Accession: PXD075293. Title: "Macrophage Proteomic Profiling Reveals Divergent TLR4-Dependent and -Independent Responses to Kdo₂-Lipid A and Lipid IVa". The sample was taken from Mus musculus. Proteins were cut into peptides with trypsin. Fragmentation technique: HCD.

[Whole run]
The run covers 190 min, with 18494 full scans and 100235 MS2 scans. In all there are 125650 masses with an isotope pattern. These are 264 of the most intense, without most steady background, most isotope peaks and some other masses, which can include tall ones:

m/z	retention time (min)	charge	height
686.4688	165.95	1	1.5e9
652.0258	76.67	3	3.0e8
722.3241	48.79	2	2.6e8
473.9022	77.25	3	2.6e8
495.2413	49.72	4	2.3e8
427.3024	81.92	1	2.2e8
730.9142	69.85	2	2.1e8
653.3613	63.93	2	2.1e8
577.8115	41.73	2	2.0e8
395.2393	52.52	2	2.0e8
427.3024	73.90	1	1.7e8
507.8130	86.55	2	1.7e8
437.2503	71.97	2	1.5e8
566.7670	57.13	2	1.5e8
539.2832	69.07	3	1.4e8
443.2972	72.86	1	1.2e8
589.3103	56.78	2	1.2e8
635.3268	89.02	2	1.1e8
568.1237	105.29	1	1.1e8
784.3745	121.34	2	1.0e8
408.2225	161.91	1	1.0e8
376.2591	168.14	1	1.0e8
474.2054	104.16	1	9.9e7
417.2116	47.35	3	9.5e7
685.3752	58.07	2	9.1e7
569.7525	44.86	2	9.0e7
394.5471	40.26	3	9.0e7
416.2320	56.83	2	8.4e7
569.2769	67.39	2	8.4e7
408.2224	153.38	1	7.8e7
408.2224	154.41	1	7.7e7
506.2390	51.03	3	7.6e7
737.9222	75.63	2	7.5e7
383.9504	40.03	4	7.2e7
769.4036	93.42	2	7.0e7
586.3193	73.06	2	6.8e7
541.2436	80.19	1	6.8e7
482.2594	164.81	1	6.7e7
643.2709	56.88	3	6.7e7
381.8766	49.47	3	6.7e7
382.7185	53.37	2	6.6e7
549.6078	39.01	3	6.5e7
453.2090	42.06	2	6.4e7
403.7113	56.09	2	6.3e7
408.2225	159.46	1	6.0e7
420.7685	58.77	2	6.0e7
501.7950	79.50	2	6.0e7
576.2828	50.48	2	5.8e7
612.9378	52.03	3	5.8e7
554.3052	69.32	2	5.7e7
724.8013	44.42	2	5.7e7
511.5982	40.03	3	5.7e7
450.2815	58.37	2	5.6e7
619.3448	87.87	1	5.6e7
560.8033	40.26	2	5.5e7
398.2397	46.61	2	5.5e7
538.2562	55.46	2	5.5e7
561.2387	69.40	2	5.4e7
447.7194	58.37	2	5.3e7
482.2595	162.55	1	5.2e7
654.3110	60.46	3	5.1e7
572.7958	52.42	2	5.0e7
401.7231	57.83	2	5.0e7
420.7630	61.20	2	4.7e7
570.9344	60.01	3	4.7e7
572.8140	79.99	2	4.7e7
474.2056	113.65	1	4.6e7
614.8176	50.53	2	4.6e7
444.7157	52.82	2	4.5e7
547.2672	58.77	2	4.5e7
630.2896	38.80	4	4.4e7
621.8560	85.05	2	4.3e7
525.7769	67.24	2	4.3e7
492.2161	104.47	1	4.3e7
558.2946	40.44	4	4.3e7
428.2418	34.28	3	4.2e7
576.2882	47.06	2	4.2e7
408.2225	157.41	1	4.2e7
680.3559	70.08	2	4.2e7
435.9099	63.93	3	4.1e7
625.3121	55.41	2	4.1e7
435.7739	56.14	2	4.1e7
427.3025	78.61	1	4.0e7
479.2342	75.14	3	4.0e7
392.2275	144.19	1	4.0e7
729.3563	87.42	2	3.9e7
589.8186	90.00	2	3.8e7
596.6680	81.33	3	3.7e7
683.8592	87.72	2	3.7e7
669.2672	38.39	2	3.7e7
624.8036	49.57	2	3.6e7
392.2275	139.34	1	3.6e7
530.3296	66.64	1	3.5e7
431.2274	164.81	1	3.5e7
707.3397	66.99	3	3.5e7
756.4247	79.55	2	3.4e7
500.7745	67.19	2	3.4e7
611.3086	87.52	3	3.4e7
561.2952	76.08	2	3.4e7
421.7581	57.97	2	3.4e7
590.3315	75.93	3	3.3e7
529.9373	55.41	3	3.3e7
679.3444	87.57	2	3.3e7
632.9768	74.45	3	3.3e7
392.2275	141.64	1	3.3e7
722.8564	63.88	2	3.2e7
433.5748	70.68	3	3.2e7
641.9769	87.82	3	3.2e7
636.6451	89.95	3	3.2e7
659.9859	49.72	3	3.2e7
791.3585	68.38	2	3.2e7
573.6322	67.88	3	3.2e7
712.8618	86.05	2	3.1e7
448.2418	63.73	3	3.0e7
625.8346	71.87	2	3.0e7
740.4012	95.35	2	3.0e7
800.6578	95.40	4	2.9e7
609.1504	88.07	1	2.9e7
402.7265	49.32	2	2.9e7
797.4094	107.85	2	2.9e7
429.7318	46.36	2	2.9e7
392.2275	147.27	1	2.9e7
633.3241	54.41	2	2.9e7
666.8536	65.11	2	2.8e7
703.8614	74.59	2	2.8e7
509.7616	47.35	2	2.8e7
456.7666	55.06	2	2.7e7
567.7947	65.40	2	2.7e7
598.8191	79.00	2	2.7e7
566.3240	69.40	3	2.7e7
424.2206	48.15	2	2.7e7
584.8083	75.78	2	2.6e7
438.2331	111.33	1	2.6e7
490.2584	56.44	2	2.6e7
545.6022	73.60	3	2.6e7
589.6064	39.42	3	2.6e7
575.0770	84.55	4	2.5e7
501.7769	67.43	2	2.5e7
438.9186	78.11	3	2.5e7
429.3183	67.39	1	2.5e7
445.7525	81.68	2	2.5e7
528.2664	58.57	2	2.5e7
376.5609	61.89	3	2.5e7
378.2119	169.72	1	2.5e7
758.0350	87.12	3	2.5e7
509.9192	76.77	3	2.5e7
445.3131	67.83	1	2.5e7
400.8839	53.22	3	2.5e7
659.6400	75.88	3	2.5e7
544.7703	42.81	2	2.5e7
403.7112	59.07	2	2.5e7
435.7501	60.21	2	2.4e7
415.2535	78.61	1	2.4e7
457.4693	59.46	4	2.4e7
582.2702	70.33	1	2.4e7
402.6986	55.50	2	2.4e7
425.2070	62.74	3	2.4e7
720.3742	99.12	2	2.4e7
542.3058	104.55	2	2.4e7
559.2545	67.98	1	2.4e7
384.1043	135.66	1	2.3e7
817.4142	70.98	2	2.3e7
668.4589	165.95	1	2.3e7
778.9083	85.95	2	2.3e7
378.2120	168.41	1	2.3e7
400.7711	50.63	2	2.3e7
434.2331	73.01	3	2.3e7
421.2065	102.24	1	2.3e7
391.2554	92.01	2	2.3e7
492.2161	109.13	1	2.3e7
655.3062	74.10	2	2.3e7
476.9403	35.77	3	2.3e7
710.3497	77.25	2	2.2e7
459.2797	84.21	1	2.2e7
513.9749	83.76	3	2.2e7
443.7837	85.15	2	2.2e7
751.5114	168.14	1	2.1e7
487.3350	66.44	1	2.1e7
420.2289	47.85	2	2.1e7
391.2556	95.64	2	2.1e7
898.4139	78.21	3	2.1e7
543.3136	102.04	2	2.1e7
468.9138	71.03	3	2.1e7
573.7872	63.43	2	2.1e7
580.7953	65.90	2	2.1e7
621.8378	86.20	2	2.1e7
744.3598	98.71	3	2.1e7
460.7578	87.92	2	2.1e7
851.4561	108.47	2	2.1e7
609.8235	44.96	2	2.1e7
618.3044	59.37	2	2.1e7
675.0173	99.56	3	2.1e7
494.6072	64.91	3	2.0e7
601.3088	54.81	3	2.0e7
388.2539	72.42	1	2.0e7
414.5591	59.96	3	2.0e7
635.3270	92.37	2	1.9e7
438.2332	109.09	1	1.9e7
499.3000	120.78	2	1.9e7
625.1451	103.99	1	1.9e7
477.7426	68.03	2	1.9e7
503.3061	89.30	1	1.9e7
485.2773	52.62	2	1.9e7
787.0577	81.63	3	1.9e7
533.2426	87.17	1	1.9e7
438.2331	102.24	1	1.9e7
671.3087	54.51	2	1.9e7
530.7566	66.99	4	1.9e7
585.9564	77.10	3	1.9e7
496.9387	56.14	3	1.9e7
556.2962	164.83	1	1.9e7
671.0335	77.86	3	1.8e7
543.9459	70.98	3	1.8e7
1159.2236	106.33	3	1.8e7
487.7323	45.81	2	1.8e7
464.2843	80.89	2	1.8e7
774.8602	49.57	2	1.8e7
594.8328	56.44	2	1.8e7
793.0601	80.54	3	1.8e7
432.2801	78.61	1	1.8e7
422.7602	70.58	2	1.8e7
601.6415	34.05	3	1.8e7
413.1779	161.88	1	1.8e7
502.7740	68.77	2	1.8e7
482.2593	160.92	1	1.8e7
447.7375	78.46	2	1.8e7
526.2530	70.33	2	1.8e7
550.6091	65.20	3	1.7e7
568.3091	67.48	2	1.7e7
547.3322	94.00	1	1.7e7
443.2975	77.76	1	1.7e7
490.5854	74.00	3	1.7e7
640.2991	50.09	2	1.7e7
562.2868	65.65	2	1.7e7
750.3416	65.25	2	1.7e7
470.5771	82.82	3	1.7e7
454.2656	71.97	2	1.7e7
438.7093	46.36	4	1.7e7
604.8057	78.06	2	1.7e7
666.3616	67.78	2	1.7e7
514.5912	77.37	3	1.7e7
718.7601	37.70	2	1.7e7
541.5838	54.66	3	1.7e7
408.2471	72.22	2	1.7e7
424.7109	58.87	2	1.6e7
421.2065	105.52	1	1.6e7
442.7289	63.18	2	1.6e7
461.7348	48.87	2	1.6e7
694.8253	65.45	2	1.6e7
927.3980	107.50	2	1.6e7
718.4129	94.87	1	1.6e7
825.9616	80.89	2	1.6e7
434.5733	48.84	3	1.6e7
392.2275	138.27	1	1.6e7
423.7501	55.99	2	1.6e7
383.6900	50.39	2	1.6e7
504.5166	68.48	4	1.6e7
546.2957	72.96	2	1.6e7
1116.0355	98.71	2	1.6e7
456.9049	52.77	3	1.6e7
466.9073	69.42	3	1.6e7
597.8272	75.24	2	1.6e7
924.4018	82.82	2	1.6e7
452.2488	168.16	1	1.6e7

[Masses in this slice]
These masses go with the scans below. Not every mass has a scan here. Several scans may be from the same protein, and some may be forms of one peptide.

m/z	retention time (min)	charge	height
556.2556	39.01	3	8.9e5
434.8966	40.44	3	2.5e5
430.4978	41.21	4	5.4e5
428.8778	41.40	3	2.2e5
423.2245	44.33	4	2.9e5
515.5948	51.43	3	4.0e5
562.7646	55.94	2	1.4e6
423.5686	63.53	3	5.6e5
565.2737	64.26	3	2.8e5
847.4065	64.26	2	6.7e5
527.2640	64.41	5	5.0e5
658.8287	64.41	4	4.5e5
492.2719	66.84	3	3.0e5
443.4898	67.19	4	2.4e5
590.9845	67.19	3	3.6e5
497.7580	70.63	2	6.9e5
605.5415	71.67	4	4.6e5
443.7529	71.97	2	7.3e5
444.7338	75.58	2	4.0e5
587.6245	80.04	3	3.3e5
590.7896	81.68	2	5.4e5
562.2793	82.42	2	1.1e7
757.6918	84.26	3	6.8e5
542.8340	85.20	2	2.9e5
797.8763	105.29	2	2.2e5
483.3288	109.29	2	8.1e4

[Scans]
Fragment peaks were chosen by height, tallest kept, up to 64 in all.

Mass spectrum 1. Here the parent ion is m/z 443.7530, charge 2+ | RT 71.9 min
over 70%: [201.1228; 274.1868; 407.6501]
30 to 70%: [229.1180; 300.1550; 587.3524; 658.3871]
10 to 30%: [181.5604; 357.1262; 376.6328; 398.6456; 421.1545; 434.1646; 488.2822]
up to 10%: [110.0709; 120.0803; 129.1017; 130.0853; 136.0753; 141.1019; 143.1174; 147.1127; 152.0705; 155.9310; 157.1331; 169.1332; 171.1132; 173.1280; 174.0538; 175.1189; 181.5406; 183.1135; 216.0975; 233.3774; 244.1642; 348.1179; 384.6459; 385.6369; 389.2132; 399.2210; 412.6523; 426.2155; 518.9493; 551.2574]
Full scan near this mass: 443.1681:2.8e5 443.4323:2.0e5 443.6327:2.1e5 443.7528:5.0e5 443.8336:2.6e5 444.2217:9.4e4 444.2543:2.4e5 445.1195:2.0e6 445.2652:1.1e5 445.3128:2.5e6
Matches: {"DLAVVDVR": 0.99}
Peak annotations: 143.12 is internal-AV-CO | 171.11 is internal-AV | 175.12 is y1 | 201.12 is a2 | 229.12 is b2 | 274.19 is y2 | 300.16 is b3 | 389.21 is y3 | 399.22 is b4 | 488.28 is y4 | 587.35 is y5 | 658.39 is y6

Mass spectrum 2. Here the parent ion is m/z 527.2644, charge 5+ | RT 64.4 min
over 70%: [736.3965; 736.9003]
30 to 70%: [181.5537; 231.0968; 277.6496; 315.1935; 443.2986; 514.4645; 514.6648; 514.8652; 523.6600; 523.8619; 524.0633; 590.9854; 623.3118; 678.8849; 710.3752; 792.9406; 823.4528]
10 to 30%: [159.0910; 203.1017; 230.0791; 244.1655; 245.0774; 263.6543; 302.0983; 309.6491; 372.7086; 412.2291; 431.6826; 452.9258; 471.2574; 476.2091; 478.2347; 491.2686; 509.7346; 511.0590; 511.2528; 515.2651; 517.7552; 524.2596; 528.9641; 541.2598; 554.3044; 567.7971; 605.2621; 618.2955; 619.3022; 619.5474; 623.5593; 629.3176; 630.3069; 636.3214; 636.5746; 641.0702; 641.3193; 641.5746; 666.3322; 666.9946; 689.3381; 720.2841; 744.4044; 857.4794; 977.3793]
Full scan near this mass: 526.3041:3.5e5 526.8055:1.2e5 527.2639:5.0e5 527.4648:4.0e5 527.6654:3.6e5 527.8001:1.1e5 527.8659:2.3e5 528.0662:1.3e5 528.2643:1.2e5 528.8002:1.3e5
Matches: {"AAKEAM[+15.9949]EDGEIDGNKVTLDWAKPK": 0.99}
Peak annotations: 159.09 is W immonium | 244.17 is y2 | 302.10 is internal-EDG | 309.65 is b6++ | 315.19 is y5++ | 372.71 is y6++ | 431.68 is b8++ | 443.30 is y4 | 452.93 is y12+++ | 471.26 is b5 | 491.27 is y13+++ | 514.46 is prec-CH4SO^5 | 514.66 is prec-CH4SO^5 M+1 | 514.87 is prec-CH4SO^5 M+2 | 523.66 is prec-H2O^5 | 523.86 is prec-NH3^5 | 524.06 is prec-NH3^5 M+1 | 524.26 is prec-NH3^5 M+2 | 528.96 is y14+++ | 590.99 is y16+++ | 618.30 is b6 | 630.31 is b18+++ | 678.88 is y12++ | 736.40 is y13++ | 736.90 is y13++ M+1 | 744.40 is y6 | 792.94 is y14++ | 857.48 is y7

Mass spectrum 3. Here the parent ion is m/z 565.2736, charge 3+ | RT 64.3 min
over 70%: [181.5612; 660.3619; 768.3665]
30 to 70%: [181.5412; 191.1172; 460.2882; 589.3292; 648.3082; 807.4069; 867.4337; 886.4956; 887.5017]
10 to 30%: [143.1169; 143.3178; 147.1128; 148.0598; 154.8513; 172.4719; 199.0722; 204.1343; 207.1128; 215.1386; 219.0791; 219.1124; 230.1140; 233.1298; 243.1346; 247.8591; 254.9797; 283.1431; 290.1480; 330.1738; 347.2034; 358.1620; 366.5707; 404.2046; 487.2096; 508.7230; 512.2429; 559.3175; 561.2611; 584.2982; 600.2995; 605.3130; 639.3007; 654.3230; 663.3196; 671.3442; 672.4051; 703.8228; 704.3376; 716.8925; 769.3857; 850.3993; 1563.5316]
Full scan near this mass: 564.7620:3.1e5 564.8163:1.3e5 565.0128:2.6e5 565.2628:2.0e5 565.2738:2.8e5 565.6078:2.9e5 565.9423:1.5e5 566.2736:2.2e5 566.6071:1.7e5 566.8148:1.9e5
Matches: {"TQEQLASEM[+15.9949]AELTAR": 0.99}
Peak annotations: 230.11 is b2 | 330.17 is y3-NH3 | 347.20 is y3 | 404.20 is y7++ | 460.29 is y4 | 487.21 is b4 | 512.24 is y9++ | 589.33 is y5 | 600.30 is b5 | 660.36 is y6 | 671.34 is b6 | 807.41 is y7

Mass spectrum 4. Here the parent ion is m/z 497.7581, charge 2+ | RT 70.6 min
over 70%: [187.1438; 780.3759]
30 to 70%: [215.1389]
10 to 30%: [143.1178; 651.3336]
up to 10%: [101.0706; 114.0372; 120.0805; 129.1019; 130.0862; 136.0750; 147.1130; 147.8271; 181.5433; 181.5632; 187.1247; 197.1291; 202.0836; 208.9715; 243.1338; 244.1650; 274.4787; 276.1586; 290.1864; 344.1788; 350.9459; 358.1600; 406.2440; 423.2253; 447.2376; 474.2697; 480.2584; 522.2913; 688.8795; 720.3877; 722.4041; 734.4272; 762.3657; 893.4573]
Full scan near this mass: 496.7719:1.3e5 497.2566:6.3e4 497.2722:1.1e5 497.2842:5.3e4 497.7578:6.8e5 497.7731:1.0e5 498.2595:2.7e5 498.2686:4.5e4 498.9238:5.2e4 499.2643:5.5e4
Matches: {"TLEEVFEK": 0.99}
Peak annotations: 120.08 is F immonium | 129.10 is y1-H2O | 130.09 is y1-NH3 | 147.11 is y1 | 187.14 is a2 | 197.13 is b2-H2O | 215.14 is b2 | 243.13 is internal-LE | 276.16 is y2 | 344.18 is b3 | 358.16 is internal-EEV | 423.23 is y3 | 447.24 is y7++ | 522.29 is y4 | 651.33 is y5 | 762.37 is y6-H2O | 780.38 is y6 | 893.46 is y7

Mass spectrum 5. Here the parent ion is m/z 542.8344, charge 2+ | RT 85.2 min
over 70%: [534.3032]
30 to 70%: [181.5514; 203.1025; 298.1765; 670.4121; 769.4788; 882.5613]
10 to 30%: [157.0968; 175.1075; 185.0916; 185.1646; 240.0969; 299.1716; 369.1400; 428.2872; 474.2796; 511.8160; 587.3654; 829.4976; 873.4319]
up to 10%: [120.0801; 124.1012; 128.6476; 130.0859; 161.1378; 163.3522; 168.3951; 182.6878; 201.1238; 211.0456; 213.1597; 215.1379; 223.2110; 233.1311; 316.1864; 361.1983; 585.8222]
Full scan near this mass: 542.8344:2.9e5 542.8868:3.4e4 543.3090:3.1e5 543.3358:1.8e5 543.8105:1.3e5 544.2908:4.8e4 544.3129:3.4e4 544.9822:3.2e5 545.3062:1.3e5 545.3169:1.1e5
Matches: {"TTLVELPIAK": 0.90}
Peak annotations: 130.09 is y1-NH3 | 175.11 is a2 | 185.09 is b2-H2O | 185.16 is internal-LV-CO | 201.12 is y2-NH3 | 203.10 is b2 | 213.16 is internal-LV | 215.14 is internal-TL | 298.18 is b3-H2O | 316.19 is b3 | 428.29 is y4 | 670.41 is y6 | 769.48 is y7 | 882.56 is y8

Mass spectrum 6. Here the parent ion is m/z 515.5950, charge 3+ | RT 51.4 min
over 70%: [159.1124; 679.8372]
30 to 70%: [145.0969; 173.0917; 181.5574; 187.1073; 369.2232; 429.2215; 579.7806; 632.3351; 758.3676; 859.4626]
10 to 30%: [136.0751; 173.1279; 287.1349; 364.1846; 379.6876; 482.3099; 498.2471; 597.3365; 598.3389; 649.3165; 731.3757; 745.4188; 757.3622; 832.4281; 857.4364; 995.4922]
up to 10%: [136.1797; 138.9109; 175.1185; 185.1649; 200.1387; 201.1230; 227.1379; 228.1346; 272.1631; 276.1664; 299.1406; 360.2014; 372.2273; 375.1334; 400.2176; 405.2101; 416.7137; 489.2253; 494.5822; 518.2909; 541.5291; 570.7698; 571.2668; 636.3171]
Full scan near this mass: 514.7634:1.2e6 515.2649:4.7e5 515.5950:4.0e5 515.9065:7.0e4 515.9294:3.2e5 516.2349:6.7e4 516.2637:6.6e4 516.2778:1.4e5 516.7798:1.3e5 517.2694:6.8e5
Matches: {"SVSLYYTGEK[+57.0215]GQR": 0.50, "SVSLYYTGE[+57.0215]KGQR": 0.25}
Peak annotations for the first candidate: 136.08 is Y immonium | 159.11 is a2 | 175.12 is y1 | 187.11 is b2 | 360.20 is y3 | 364.18 is internal-SLY | 416.71 is y7++ | 498.25 is y8++ | 570.77 is y9-H2O++ | 571.27 is y9-NH3++ | 579.78 is y9++ | 636.32 is y10++ | 679.84 is y11++ | 731.38 is y6 | 832.43 is y7 | 995.49 is y8

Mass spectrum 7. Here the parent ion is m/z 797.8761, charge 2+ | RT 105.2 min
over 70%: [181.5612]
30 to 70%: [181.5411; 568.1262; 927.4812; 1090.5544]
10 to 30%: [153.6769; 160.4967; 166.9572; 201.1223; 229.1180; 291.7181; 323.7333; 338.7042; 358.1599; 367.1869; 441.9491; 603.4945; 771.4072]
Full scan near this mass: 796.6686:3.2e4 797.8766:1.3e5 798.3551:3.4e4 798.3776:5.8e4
Matches: {"DLEM[+15.9949]YGVNYFSIK": 0.90}
Peak annotations: 201.12 is a2 | 229.12 is b2 | 358.16 is b3 | 771.41 is y6 | 1090.55 is y9

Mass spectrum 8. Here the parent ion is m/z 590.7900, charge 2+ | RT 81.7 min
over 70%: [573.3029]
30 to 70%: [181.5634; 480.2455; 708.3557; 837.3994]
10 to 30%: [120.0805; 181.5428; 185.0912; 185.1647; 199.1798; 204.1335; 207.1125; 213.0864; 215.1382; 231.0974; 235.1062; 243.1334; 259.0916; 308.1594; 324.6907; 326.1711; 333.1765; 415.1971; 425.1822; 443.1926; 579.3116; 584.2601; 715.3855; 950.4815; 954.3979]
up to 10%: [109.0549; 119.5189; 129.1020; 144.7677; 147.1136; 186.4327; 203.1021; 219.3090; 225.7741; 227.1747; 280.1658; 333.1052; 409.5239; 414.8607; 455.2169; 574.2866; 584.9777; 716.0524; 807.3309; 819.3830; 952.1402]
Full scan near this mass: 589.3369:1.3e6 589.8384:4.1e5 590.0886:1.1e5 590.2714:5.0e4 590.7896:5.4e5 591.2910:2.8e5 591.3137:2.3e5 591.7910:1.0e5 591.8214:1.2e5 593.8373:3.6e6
Compared with scan 4, the neutral mass is about 186.06 Da heavier. Shared peaks include scan 4's y1. Moved by the same mass: scan 4's y4 to 708.36 (y5 here), y5 to 837.40 (y6 here).
Matches: {"ETLEEVFE[+57.0215]K": 0.65, "ETLEEVFEK[+57.0215]": 0.10}
Peak annotations for the first candidate: 120.08 is F immonium | 129.10 is y1-H2O | 147.11 is y1 | 203.10 is a2 | 213.09 is b2-H2O | 231.10 is b2 | 326.17 is b3-H2O | 333.18 is y2 | 455.22 is b4-H2O | 480.25 is y3 | 579.31 is y4 | 584.26 is b5-H2O | 708.36 is y5 | 819.38 is y6-H2O | 837.40 is y6 | 950.48 is y7

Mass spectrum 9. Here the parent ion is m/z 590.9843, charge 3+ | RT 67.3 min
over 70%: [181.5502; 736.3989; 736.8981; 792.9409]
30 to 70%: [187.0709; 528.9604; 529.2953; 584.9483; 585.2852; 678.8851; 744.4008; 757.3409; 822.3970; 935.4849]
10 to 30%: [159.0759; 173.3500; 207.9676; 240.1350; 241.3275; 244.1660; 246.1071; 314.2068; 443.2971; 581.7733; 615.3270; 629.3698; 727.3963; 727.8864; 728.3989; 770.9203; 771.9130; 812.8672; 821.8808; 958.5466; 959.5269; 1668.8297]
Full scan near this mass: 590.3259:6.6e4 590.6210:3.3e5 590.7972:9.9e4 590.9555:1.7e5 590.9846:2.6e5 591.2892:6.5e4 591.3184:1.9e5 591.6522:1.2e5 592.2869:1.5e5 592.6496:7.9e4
Against scan 2, this peptide measures about 861.35 Da lighter. The peaks in common include scan 2's y2, y4, y6, y12++, y13++, y14++ and y14+++.
Matches: {"GEIDGNKVTLDWAKPK": 0.99}
Peak annotations: 159.08 is a2 | 187.07 is b2 | 244.17 is y2 | 314.21 is internal-VTL | 443.30 is y4 | 528.96 is y14+++ | 529.30 is y14+++ M+1 | 629.37 is y5 | 678.89 is y12++ | 727.40 is y13-H2O++ | 727.89 is y13-NH3++ | 736.40 is y13++ | 736.90 is y13++ M+1 | 744.40 is y6 | 792.94 is y14++ | 958.55 is y8

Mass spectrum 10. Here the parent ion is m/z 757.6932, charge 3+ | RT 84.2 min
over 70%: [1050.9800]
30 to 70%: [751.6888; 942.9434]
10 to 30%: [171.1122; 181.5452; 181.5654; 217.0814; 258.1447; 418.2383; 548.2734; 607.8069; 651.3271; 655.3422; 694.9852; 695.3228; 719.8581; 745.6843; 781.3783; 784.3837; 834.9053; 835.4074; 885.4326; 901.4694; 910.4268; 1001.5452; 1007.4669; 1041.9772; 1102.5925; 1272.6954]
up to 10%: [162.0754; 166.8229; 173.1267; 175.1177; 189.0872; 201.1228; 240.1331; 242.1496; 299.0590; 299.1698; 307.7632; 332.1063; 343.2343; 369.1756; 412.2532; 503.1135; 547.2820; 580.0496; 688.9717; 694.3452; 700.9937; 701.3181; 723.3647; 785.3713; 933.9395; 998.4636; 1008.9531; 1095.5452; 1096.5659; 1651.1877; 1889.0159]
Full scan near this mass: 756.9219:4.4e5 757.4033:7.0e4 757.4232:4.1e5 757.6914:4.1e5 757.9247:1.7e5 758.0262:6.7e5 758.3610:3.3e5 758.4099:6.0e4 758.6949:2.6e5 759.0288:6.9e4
Matches: {"GLSEDTTEETLK[+57.0215]ESFEGSVR": 0.90}
Peak annotations: 171.11 is b2 | 173.13 is internal-LS-CO | 175.12 is y1 | 189.09 is internal-SE-CO | 201.12 is internal-LS | 217.08 is internal-SE | 240.13 is b3-H2O | 258.14 is b3 | 332.11 is internal-SED | 369.18 is b4-H2O | 418.24 is y4 | 547.28 is y5 | 548.27 is y9++ | 655.34 is y11++ | 694.35 is y6 | 700.99 is y18+++ | 719.86 is y12++ | 751.69 is prec-H2O+++ | 781.38 is y7 | 784.38 is y13++ | 834.91 is y14++ | 835.41 is y14++ M+1 | 885.43 is y15++ | 910.43 is y8 | 933.94 is y16-H2O++ | 942.94 is y16++ | 998.46 is y17-H2O++ | 1007.47 is y17++ | 1041.98 is y18-H2O++ | 1050.98 is y18++ | 1095.55 is y9

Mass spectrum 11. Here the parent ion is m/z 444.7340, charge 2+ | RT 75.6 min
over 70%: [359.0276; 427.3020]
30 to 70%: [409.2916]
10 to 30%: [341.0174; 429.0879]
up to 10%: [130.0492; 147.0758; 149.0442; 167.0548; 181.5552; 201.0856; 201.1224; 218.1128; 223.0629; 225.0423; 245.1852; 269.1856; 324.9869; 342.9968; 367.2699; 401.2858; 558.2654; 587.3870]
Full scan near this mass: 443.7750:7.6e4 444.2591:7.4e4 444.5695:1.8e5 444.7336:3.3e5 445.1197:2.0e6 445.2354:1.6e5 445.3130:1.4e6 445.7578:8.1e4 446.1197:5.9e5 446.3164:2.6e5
Matches: {"AC[+57.0215]GVIGIAQ": 0.75}
Peak annotations: 130.05 is y1-NH3 | 147.08 is y1 | 201.09 is y2-NH3 | 218.11 is y2 | 558.27 is b6

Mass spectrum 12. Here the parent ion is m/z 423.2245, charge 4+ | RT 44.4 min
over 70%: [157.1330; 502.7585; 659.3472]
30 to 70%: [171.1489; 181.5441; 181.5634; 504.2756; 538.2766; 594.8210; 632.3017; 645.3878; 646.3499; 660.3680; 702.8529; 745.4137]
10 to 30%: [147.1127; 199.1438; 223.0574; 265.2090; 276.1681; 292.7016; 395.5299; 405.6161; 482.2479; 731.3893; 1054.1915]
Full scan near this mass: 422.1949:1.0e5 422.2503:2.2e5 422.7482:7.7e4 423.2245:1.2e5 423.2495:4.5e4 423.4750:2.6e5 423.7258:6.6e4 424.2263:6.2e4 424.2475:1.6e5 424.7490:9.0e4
Matches: {"ALTSELANARDESK[+57.0215]K": 0.20, "ALTSELANARDE[+57.0215]SKK": 0.10, "ALTSELANARD[+57.0215]ESKK": 0.10}
Peak annotations for the first candidate: 147.11 is y1 | 157.13 is a2 | 502.76 is y8++ | 538.28 is y9++ | 594.82 is y10++ | 659.35 is y11++ | 702.85 is y12++

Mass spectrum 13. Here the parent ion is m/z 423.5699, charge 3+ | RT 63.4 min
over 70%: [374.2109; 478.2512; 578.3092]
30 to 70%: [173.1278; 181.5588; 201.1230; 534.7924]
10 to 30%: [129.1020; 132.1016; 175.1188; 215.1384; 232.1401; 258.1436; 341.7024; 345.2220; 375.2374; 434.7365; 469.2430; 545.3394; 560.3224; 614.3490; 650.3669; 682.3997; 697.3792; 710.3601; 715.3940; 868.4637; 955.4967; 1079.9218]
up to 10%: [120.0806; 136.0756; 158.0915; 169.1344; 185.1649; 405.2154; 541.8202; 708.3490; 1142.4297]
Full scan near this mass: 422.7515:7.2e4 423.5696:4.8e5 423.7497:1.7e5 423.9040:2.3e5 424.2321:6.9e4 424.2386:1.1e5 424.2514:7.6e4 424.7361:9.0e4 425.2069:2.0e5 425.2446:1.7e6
Matches: {"ISLSGEHSIIGR": 0.99}
Peak annotations: 158.09 is y1-NH3 | 173.13 is a2 | 175.12 is y1 | 201.12 is b2 | 232.14 is y2 | 258.14 is internal-LSG | 341.70 is y6++ | 345.22 is y3 | 434.74 is y8++ | 469.24 is y9-H2O++ | 478.25 is y9++ | 534.79 is y10++ | 545.34 is y5 | 578.31 is y11++ | 682.40 is y6 | 868.46 is y8 | 955.50 is y9

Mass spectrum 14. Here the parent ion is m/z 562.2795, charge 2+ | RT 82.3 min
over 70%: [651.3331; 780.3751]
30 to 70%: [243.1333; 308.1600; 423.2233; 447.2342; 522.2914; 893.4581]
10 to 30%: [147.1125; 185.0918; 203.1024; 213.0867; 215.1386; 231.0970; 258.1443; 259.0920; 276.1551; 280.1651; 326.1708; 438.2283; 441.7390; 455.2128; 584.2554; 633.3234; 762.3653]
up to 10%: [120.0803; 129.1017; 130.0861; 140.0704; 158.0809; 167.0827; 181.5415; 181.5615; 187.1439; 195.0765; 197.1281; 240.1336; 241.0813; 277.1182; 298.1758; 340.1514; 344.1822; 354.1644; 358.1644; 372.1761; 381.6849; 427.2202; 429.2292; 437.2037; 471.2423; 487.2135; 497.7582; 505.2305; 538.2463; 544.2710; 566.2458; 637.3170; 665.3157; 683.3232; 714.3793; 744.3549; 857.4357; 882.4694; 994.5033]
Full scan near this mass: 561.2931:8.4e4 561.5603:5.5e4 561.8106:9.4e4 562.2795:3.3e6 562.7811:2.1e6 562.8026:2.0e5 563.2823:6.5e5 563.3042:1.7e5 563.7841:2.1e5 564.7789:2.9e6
Relative to scan 4, the neutral mass is about 129.04 Da heavier. Recurring here: that scan's y1, y2, y3, y4, y5, y6, y7 and y7++. Moved by the same mass: scan 4's b2 to 344.18 (b3 here).
Matches: {"ETLEEVFEK": 0.99}
Peak annotations: 120.08 is F immonium | 129.10 is y1-H2O | 130.09 is y1-NH3 | 147.11 is y1 | 187.14 is internal-TL-CO | 197.13 is internal-TL-H2O | 203.10 is a2 | 213.09 is b2-H2O | 215.14 is internal-TL | 231.10 is b2 | 241.08 is internal-EE-H2O | 243.13 is internal-LE | 258.14 is y2-H2O | 259.09 is internal-EE | 276.16 is y2 | 277.12 is internal-FE | 326.17 is y5++ | 344.18 is b3 | 354.16 is internal-LEE-H2O | 372.18 is internal-LEE | 381.68 is y6-H2O++ | 423.22 is y3 | 438.23 is y7-H2O++ | 447.23 is y7++ | 455.21 is b4-H2O | 471.24 is internal-LEEV | 497.76 is y8++ | 505.23 is internal-EEVF | 522.29 is y4 | 584.26 is b5-H2O | 633.32 is y5-H2O | 651.33 is y5 | 683.32 is b6-H2O | 762.37 is y6-H2O | 780.38 is y6 | 893.46 is y7 | 994.50 is y8

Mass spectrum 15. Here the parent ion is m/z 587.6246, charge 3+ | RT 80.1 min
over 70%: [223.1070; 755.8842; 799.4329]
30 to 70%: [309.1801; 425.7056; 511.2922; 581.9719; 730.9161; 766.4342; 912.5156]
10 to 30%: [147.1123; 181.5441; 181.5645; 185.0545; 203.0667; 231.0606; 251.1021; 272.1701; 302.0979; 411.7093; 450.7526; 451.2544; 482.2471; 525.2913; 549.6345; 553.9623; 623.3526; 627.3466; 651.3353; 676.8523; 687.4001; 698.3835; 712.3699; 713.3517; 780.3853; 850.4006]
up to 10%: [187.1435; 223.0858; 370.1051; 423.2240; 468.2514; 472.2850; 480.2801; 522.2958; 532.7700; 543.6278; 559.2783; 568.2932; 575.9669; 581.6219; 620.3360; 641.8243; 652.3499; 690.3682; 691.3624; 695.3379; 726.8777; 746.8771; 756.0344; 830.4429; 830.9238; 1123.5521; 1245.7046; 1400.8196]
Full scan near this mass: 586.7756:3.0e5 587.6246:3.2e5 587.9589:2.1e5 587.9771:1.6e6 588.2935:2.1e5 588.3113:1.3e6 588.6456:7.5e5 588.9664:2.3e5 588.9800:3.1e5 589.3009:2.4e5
Relative to scan 14, the neutral mass is about 637.31 Da heavier. The peaks in common include that scan's y1, y3, y4, y5 and y6.
Matches: {"SYSATKETLEEVFEK": 0.99}
Peak annotations: 147.11 is y1 | 223.11 is a2 | 251.10 is b2 | 423.22 is y3 | 425.71 is b8-H2O++ | 482.25 is b9-H2O++ | 522.30 is y4 | 581.62 is prec-H2O+++ | 651.34 is y5 | 676.85 is y11++ | 712.37 is y12++ | 746.88 is y13-H2O++ | 755.88 is y13++ | 780.39 is y6 | 850.40 is b8-H2O | 1123.55 is y9

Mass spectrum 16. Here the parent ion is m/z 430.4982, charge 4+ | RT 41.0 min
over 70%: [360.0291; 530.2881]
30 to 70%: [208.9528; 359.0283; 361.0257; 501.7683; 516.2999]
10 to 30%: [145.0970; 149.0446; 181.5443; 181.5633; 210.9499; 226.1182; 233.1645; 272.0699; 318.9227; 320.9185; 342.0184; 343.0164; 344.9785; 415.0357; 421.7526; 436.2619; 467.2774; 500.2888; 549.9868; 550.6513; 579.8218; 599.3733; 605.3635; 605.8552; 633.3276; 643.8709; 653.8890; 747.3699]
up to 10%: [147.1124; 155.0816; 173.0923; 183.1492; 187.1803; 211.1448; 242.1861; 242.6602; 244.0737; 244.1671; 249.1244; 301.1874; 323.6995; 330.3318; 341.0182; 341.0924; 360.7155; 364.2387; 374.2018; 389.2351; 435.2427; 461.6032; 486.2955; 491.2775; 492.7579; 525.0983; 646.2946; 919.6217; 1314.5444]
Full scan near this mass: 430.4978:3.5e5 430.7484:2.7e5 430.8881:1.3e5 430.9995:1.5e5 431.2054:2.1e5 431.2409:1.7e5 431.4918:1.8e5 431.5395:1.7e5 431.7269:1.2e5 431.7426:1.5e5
Matches: {"ATFIKVPQNPHGK[+57.0215]PK": 0.55, "ATFIKVPQNPH[+57.0215]GKPK": 0.10}
Peak annotations for the first candidate: 145.10 is a2 | 147.11 is y1 | 155.08 is b2-H2O | 173.09 is b2 | 244.17 is y2 | 360.72 is y6++ | 467.28 is y12+++ | 486.30 is y4 | 491.28 is b9-H2O++ | 500.29 is b9++ | 516.30 is y13+++ | 530.29 is y9++ | 549.99 is y14+++ | 579.82 is y10++ | 643.87 is y11++

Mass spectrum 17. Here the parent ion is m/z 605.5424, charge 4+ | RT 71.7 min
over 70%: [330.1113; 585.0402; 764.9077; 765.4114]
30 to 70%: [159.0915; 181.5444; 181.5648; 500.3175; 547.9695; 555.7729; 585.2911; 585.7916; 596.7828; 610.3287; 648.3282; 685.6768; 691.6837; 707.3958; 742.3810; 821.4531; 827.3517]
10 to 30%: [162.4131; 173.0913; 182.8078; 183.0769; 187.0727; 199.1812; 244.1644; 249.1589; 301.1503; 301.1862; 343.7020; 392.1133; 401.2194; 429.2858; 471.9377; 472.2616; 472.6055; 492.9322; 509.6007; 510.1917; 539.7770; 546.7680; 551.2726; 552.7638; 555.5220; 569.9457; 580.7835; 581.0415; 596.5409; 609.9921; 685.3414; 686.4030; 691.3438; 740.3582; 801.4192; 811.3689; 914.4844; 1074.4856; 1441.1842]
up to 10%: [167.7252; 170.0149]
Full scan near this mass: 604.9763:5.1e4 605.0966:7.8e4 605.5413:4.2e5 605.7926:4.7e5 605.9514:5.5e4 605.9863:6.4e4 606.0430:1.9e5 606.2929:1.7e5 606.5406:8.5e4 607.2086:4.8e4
Matches: {"EAM[+15.9949]EDGEIDGNKVTLDWAK[+57.0215]PK": 0.40, "EAM[+15.9949]EDGEIDGNKVTLDWAKPK[+57.0215]": 0.35}
Peak annotations for the first candidate: 159.09 is W immonium | 173.09 is a2 | 183.08 is b2-H2O | 244.16 is y2 | 330.11 is b3-H2O | 343.70 is y5++ | 392.11 is internal-M[+15.9949]ED | 401.22 is y6++ | 429.29 is y3 | 471.94 is y12+++ | 500.32 is y4 | 547.97 is y14+++ | 555.52 is y19++++ | 555.77 is y19++++ M+1 | 609.99 is y16+++ | 610.33 is y16+++ M+1 | 648.33 is y17+++ | 686.40 is y5 | 691.34 is y18+++ | 691.68 is y18+++ M+1 | 707.40 is y12++ | 740.36 is y19+++ | 764.91 is y13++ | 765.41 is y13++ M+1 | 801.42 is y6 | 821.45 is y14++ | 914.48 is y16++

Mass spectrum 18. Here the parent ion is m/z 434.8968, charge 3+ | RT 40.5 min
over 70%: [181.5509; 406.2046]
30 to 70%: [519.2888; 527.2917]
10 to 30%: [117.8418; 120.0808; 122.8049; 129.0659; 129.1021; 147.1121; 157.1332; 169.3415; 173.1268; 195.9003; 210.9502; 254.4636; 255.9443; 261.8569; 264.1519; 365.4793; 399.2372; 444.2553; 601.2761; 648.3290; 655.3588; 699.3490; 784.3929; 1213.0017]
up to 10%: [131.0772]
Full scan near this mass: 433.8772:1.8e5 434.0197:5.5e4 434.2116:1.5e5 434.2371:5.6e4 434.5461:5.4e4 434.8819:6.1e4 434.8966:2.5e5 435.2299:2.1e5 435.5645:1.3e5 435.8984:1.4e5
Matches: {"REIQQELSSGR": 0.99}
Peak annotations: 264.15 is b4++ | 399.24 is b3 | 406.20 is y4 | 519.29 is y5 | 527.29 is b4 | 648.33 is y6 | 655.36 is b5 | 784.39 is b6

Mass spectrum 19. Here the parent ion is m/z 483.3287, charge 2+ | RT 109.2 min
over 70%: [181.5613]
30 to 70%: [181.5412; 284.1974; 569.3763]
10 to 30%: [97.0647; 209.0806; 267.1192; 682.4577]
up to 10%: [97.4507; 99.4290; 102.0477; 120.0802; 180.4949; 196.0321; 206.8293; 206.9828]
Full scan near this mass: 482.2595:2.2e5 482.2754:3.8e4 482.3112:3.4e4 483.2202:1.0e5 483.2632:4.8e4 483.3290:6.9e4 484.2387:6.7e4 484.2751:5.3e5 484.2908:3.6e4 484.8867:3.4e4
Matches: {"GLLLPLLAR": 0.60}
Peak annotations: 284.20 is b3 | 569.38 is y5 | 682.46 is y6

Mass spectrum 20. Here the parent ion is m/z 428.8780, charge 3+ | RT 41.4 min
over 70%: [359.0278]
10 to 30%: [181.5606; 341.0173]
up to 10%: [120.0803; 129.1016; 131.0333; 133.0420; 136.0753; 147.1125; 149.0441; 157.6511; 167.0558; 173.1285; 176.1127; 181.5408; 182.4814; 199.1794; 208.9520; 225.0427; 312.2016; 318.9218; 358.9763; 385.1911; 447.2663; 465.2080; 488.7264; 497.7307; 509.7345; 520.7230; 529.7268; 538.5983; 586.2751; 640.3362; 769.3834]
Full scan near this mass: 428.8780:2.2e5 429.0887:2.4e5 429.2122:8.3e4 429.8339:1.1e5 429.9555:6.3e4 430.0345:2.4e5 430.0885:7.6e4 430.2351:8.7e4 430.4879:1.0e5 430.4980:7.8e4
Matches: {"LLEC[+57.0215]PHM[+15.9949]NVR": 0.90}
Peak annotations: 133.04 is C(cam) immonium | 199.18 is a2 | 385.19 is y6++ | 465.21 is y7++ | 497.73 is y8-CH4SO++ | 520.72 is y8-H2O++ | 529.73 is y8++ | 586.28 is y9++ | 769.38 is y6

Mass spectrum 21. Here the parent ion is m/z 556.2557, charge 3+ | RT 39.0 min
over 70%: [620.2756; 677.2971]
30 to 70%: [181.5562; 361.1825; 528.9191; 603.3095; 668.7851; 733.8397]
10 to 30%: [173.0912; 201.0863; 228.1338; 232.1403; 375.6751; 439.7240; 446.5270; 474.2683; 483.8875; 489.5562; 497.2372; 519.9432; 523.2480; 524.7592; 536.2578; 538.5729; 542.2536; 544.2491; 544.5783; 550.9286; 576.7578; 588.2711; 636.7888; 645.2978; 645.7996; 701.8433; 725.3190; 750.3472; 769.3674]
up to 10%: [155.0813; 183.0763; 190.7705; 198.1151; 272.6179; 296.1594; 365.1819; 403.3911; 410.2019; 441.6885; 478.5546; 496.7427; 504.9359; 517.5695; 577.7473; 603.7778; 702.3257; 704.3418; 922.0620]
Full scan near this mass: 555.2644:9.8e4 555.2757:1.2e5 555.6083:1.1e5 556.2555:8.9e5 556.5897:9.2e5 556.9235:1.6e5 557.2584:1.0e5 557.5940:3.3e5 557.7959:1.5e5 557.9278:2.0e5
Matches: {"EALNSC[+57.0215]NKM[+15.9949]EIEGR": 0.99}
Peak annotations: 173.09 is a2 | 183.08 is b2-H2O | 201.09 is b2 | 228.13 is internal-LN | 232.14 is y2 | 296.16 is b3-H2O | 361.18 is y3 | 375.68 is y6++ | 410.20 is b4-H2O | 439.72 is y7++ | 474.27 is y4 | 496.74 is y8++ | 497.24 is b5-H2O | 576.76 is y9++ | 603.31 is y5 | 620.28 is y10++ | 645.30 is y11-CH4SO++ | 645.80 is y11-CH4SO++ M+1 | 668.79 is y11-NH3++ | 677.30 is y11++ | 701.84 is y12-CH4SO++ | 725.32 is y12-NH3++ | 733.84 is y12++ | 750.35 is y6 | 769.37 is y13++

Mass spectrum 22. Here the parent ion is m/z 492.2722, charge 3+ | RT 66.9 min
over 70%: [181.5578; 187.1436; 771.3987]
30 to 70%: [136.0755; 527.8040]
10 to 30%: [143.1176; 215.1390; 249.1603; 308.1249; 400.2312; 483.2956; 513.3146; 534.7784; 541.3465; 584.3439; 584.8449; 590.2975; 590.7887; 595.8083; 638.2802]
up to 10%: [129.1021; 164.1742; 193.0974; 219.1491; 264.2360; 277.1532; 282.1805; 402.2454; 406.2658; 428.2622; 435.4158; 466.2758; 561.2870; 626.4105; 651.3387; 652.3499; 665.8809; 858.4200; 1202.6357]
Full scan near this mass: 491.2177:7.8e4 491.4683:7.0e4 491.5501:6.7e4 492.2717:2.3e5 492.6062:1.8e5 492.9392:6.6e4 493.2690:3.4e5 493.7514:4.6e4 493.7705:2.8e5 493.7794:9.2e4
Matches: {"SGYLAGDK[+57.0215]LLPQR": 0.65, "SGYLAGD[+57.0215]KLLPQR": 0.10}
Peak annotations for the first candidate: 136.08 is Y immonium | 308.12 is b3 | 400.23 is y3 | 406.27 is y6++ | 513.31 is y4 | 527.80 is y9++ | 584.34 is y10++ | 584.84 is y10++ M+1 | 665.88 is y11++

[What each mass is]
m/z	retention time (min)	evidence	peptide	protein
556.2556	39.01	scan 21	EALNSC[+57.0215]NKM[+15.9949]EIEGR	Ncl
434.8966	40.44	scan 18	REIQQELSSGR	Son
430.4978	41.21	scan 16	ATFIKVPQNPHGK[+57.0215]PK (uncertain)	Ncl, if the peptide is right
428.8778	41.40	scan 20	LLEC[+57.0215]PHM[+15.9949]NVR	Ipo4
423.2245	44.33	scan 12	ALTSELANARDESK[+57.0215]K (only a guess)	Msn, if the peptide is right
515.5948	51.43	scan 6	SVSLYYTGEK[+57.0215]GQR (uncertain)	Ncl, if the peptide is right
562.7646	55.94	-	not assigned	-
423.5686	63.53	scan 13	ISLSGEHSIIGR	Sod1
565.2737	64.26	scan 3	TQEQLASEM[+15.9949]AELTAR	Msn
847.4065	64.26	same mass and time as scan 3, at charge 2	TQEQLASEM[+15.9949]AELTAR	Msn
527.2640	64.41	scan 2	AAKEAM[+15.9949]EDGEIDGNKVTLDWAKPK	Ncl
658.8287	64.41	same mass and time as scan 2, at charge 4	AAKEAM[+15.9949]EDGEIDGNKVTLDWAKPK	Ncl
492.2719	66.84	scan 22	SGYLAGDK[+57.0215]LLPQR (uncertain)	Msn, if the peptide is right
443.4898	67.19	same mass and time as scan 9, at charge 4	GEIDGNKVTLDWAKPK	Ncl
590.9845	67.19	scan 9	GEIDGNKVTLDWAKPK	Ncl
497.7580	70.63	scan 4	TLEEVFEK	Ncl
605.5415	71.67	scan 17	EAM[+15.9949]EDGEIDGNKVTLDWAK[+57.0215]PK (only a guess)	Ncl, if the peptide is right
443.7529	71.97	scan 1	DLAVVDVR	Ncl
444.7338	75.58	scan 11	AC[+57.0215]GVIGIAQ (uncertain)	Sod1, if the peptide is right
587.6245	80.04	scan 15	SYSATKETLEEVFEK	Ncl
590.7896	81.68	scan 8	ETLEEVFE[+57.0215]K (uncertain)	Ncl, if the peptide is right
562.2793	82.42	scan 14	ETLEEVFEK	Ncl
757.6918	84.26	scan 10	GLSEDTTEETLK[+57.0215]ESFEGSVR	Ncl
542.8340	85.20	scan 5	TTLVELPIAK	Son
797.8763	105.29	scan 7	DLEM[+15.9949]YGVNYFSIK	Msn
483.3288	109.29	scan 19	GLLLPLLAR (uncertain)	Ipo4, if the peptide is right

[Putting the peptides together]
- Scans 1, 2, 4, 9, 10, 14, 15 and 21: 8 peptides of Nucleolin (Ncl, P09405). These scans cover residues 337-344, 495-509, 539-552, 575-594 and 622-645 of its 707 residues. Scans 6, 8, 16 and 17 may belong here too.
- Scans 3 and 7: 2 peptides of Moesin (Msn, P26041). These scans cover residues 197-209 and 413-427 of its 577 residues. Scans 12 and 22 may belong here too.
- Scans 5 and 18: 2 peptides of Protein SON (Son, Q9QX47). These scans cover residues 18-28 and 285-294 of its 2444 residues.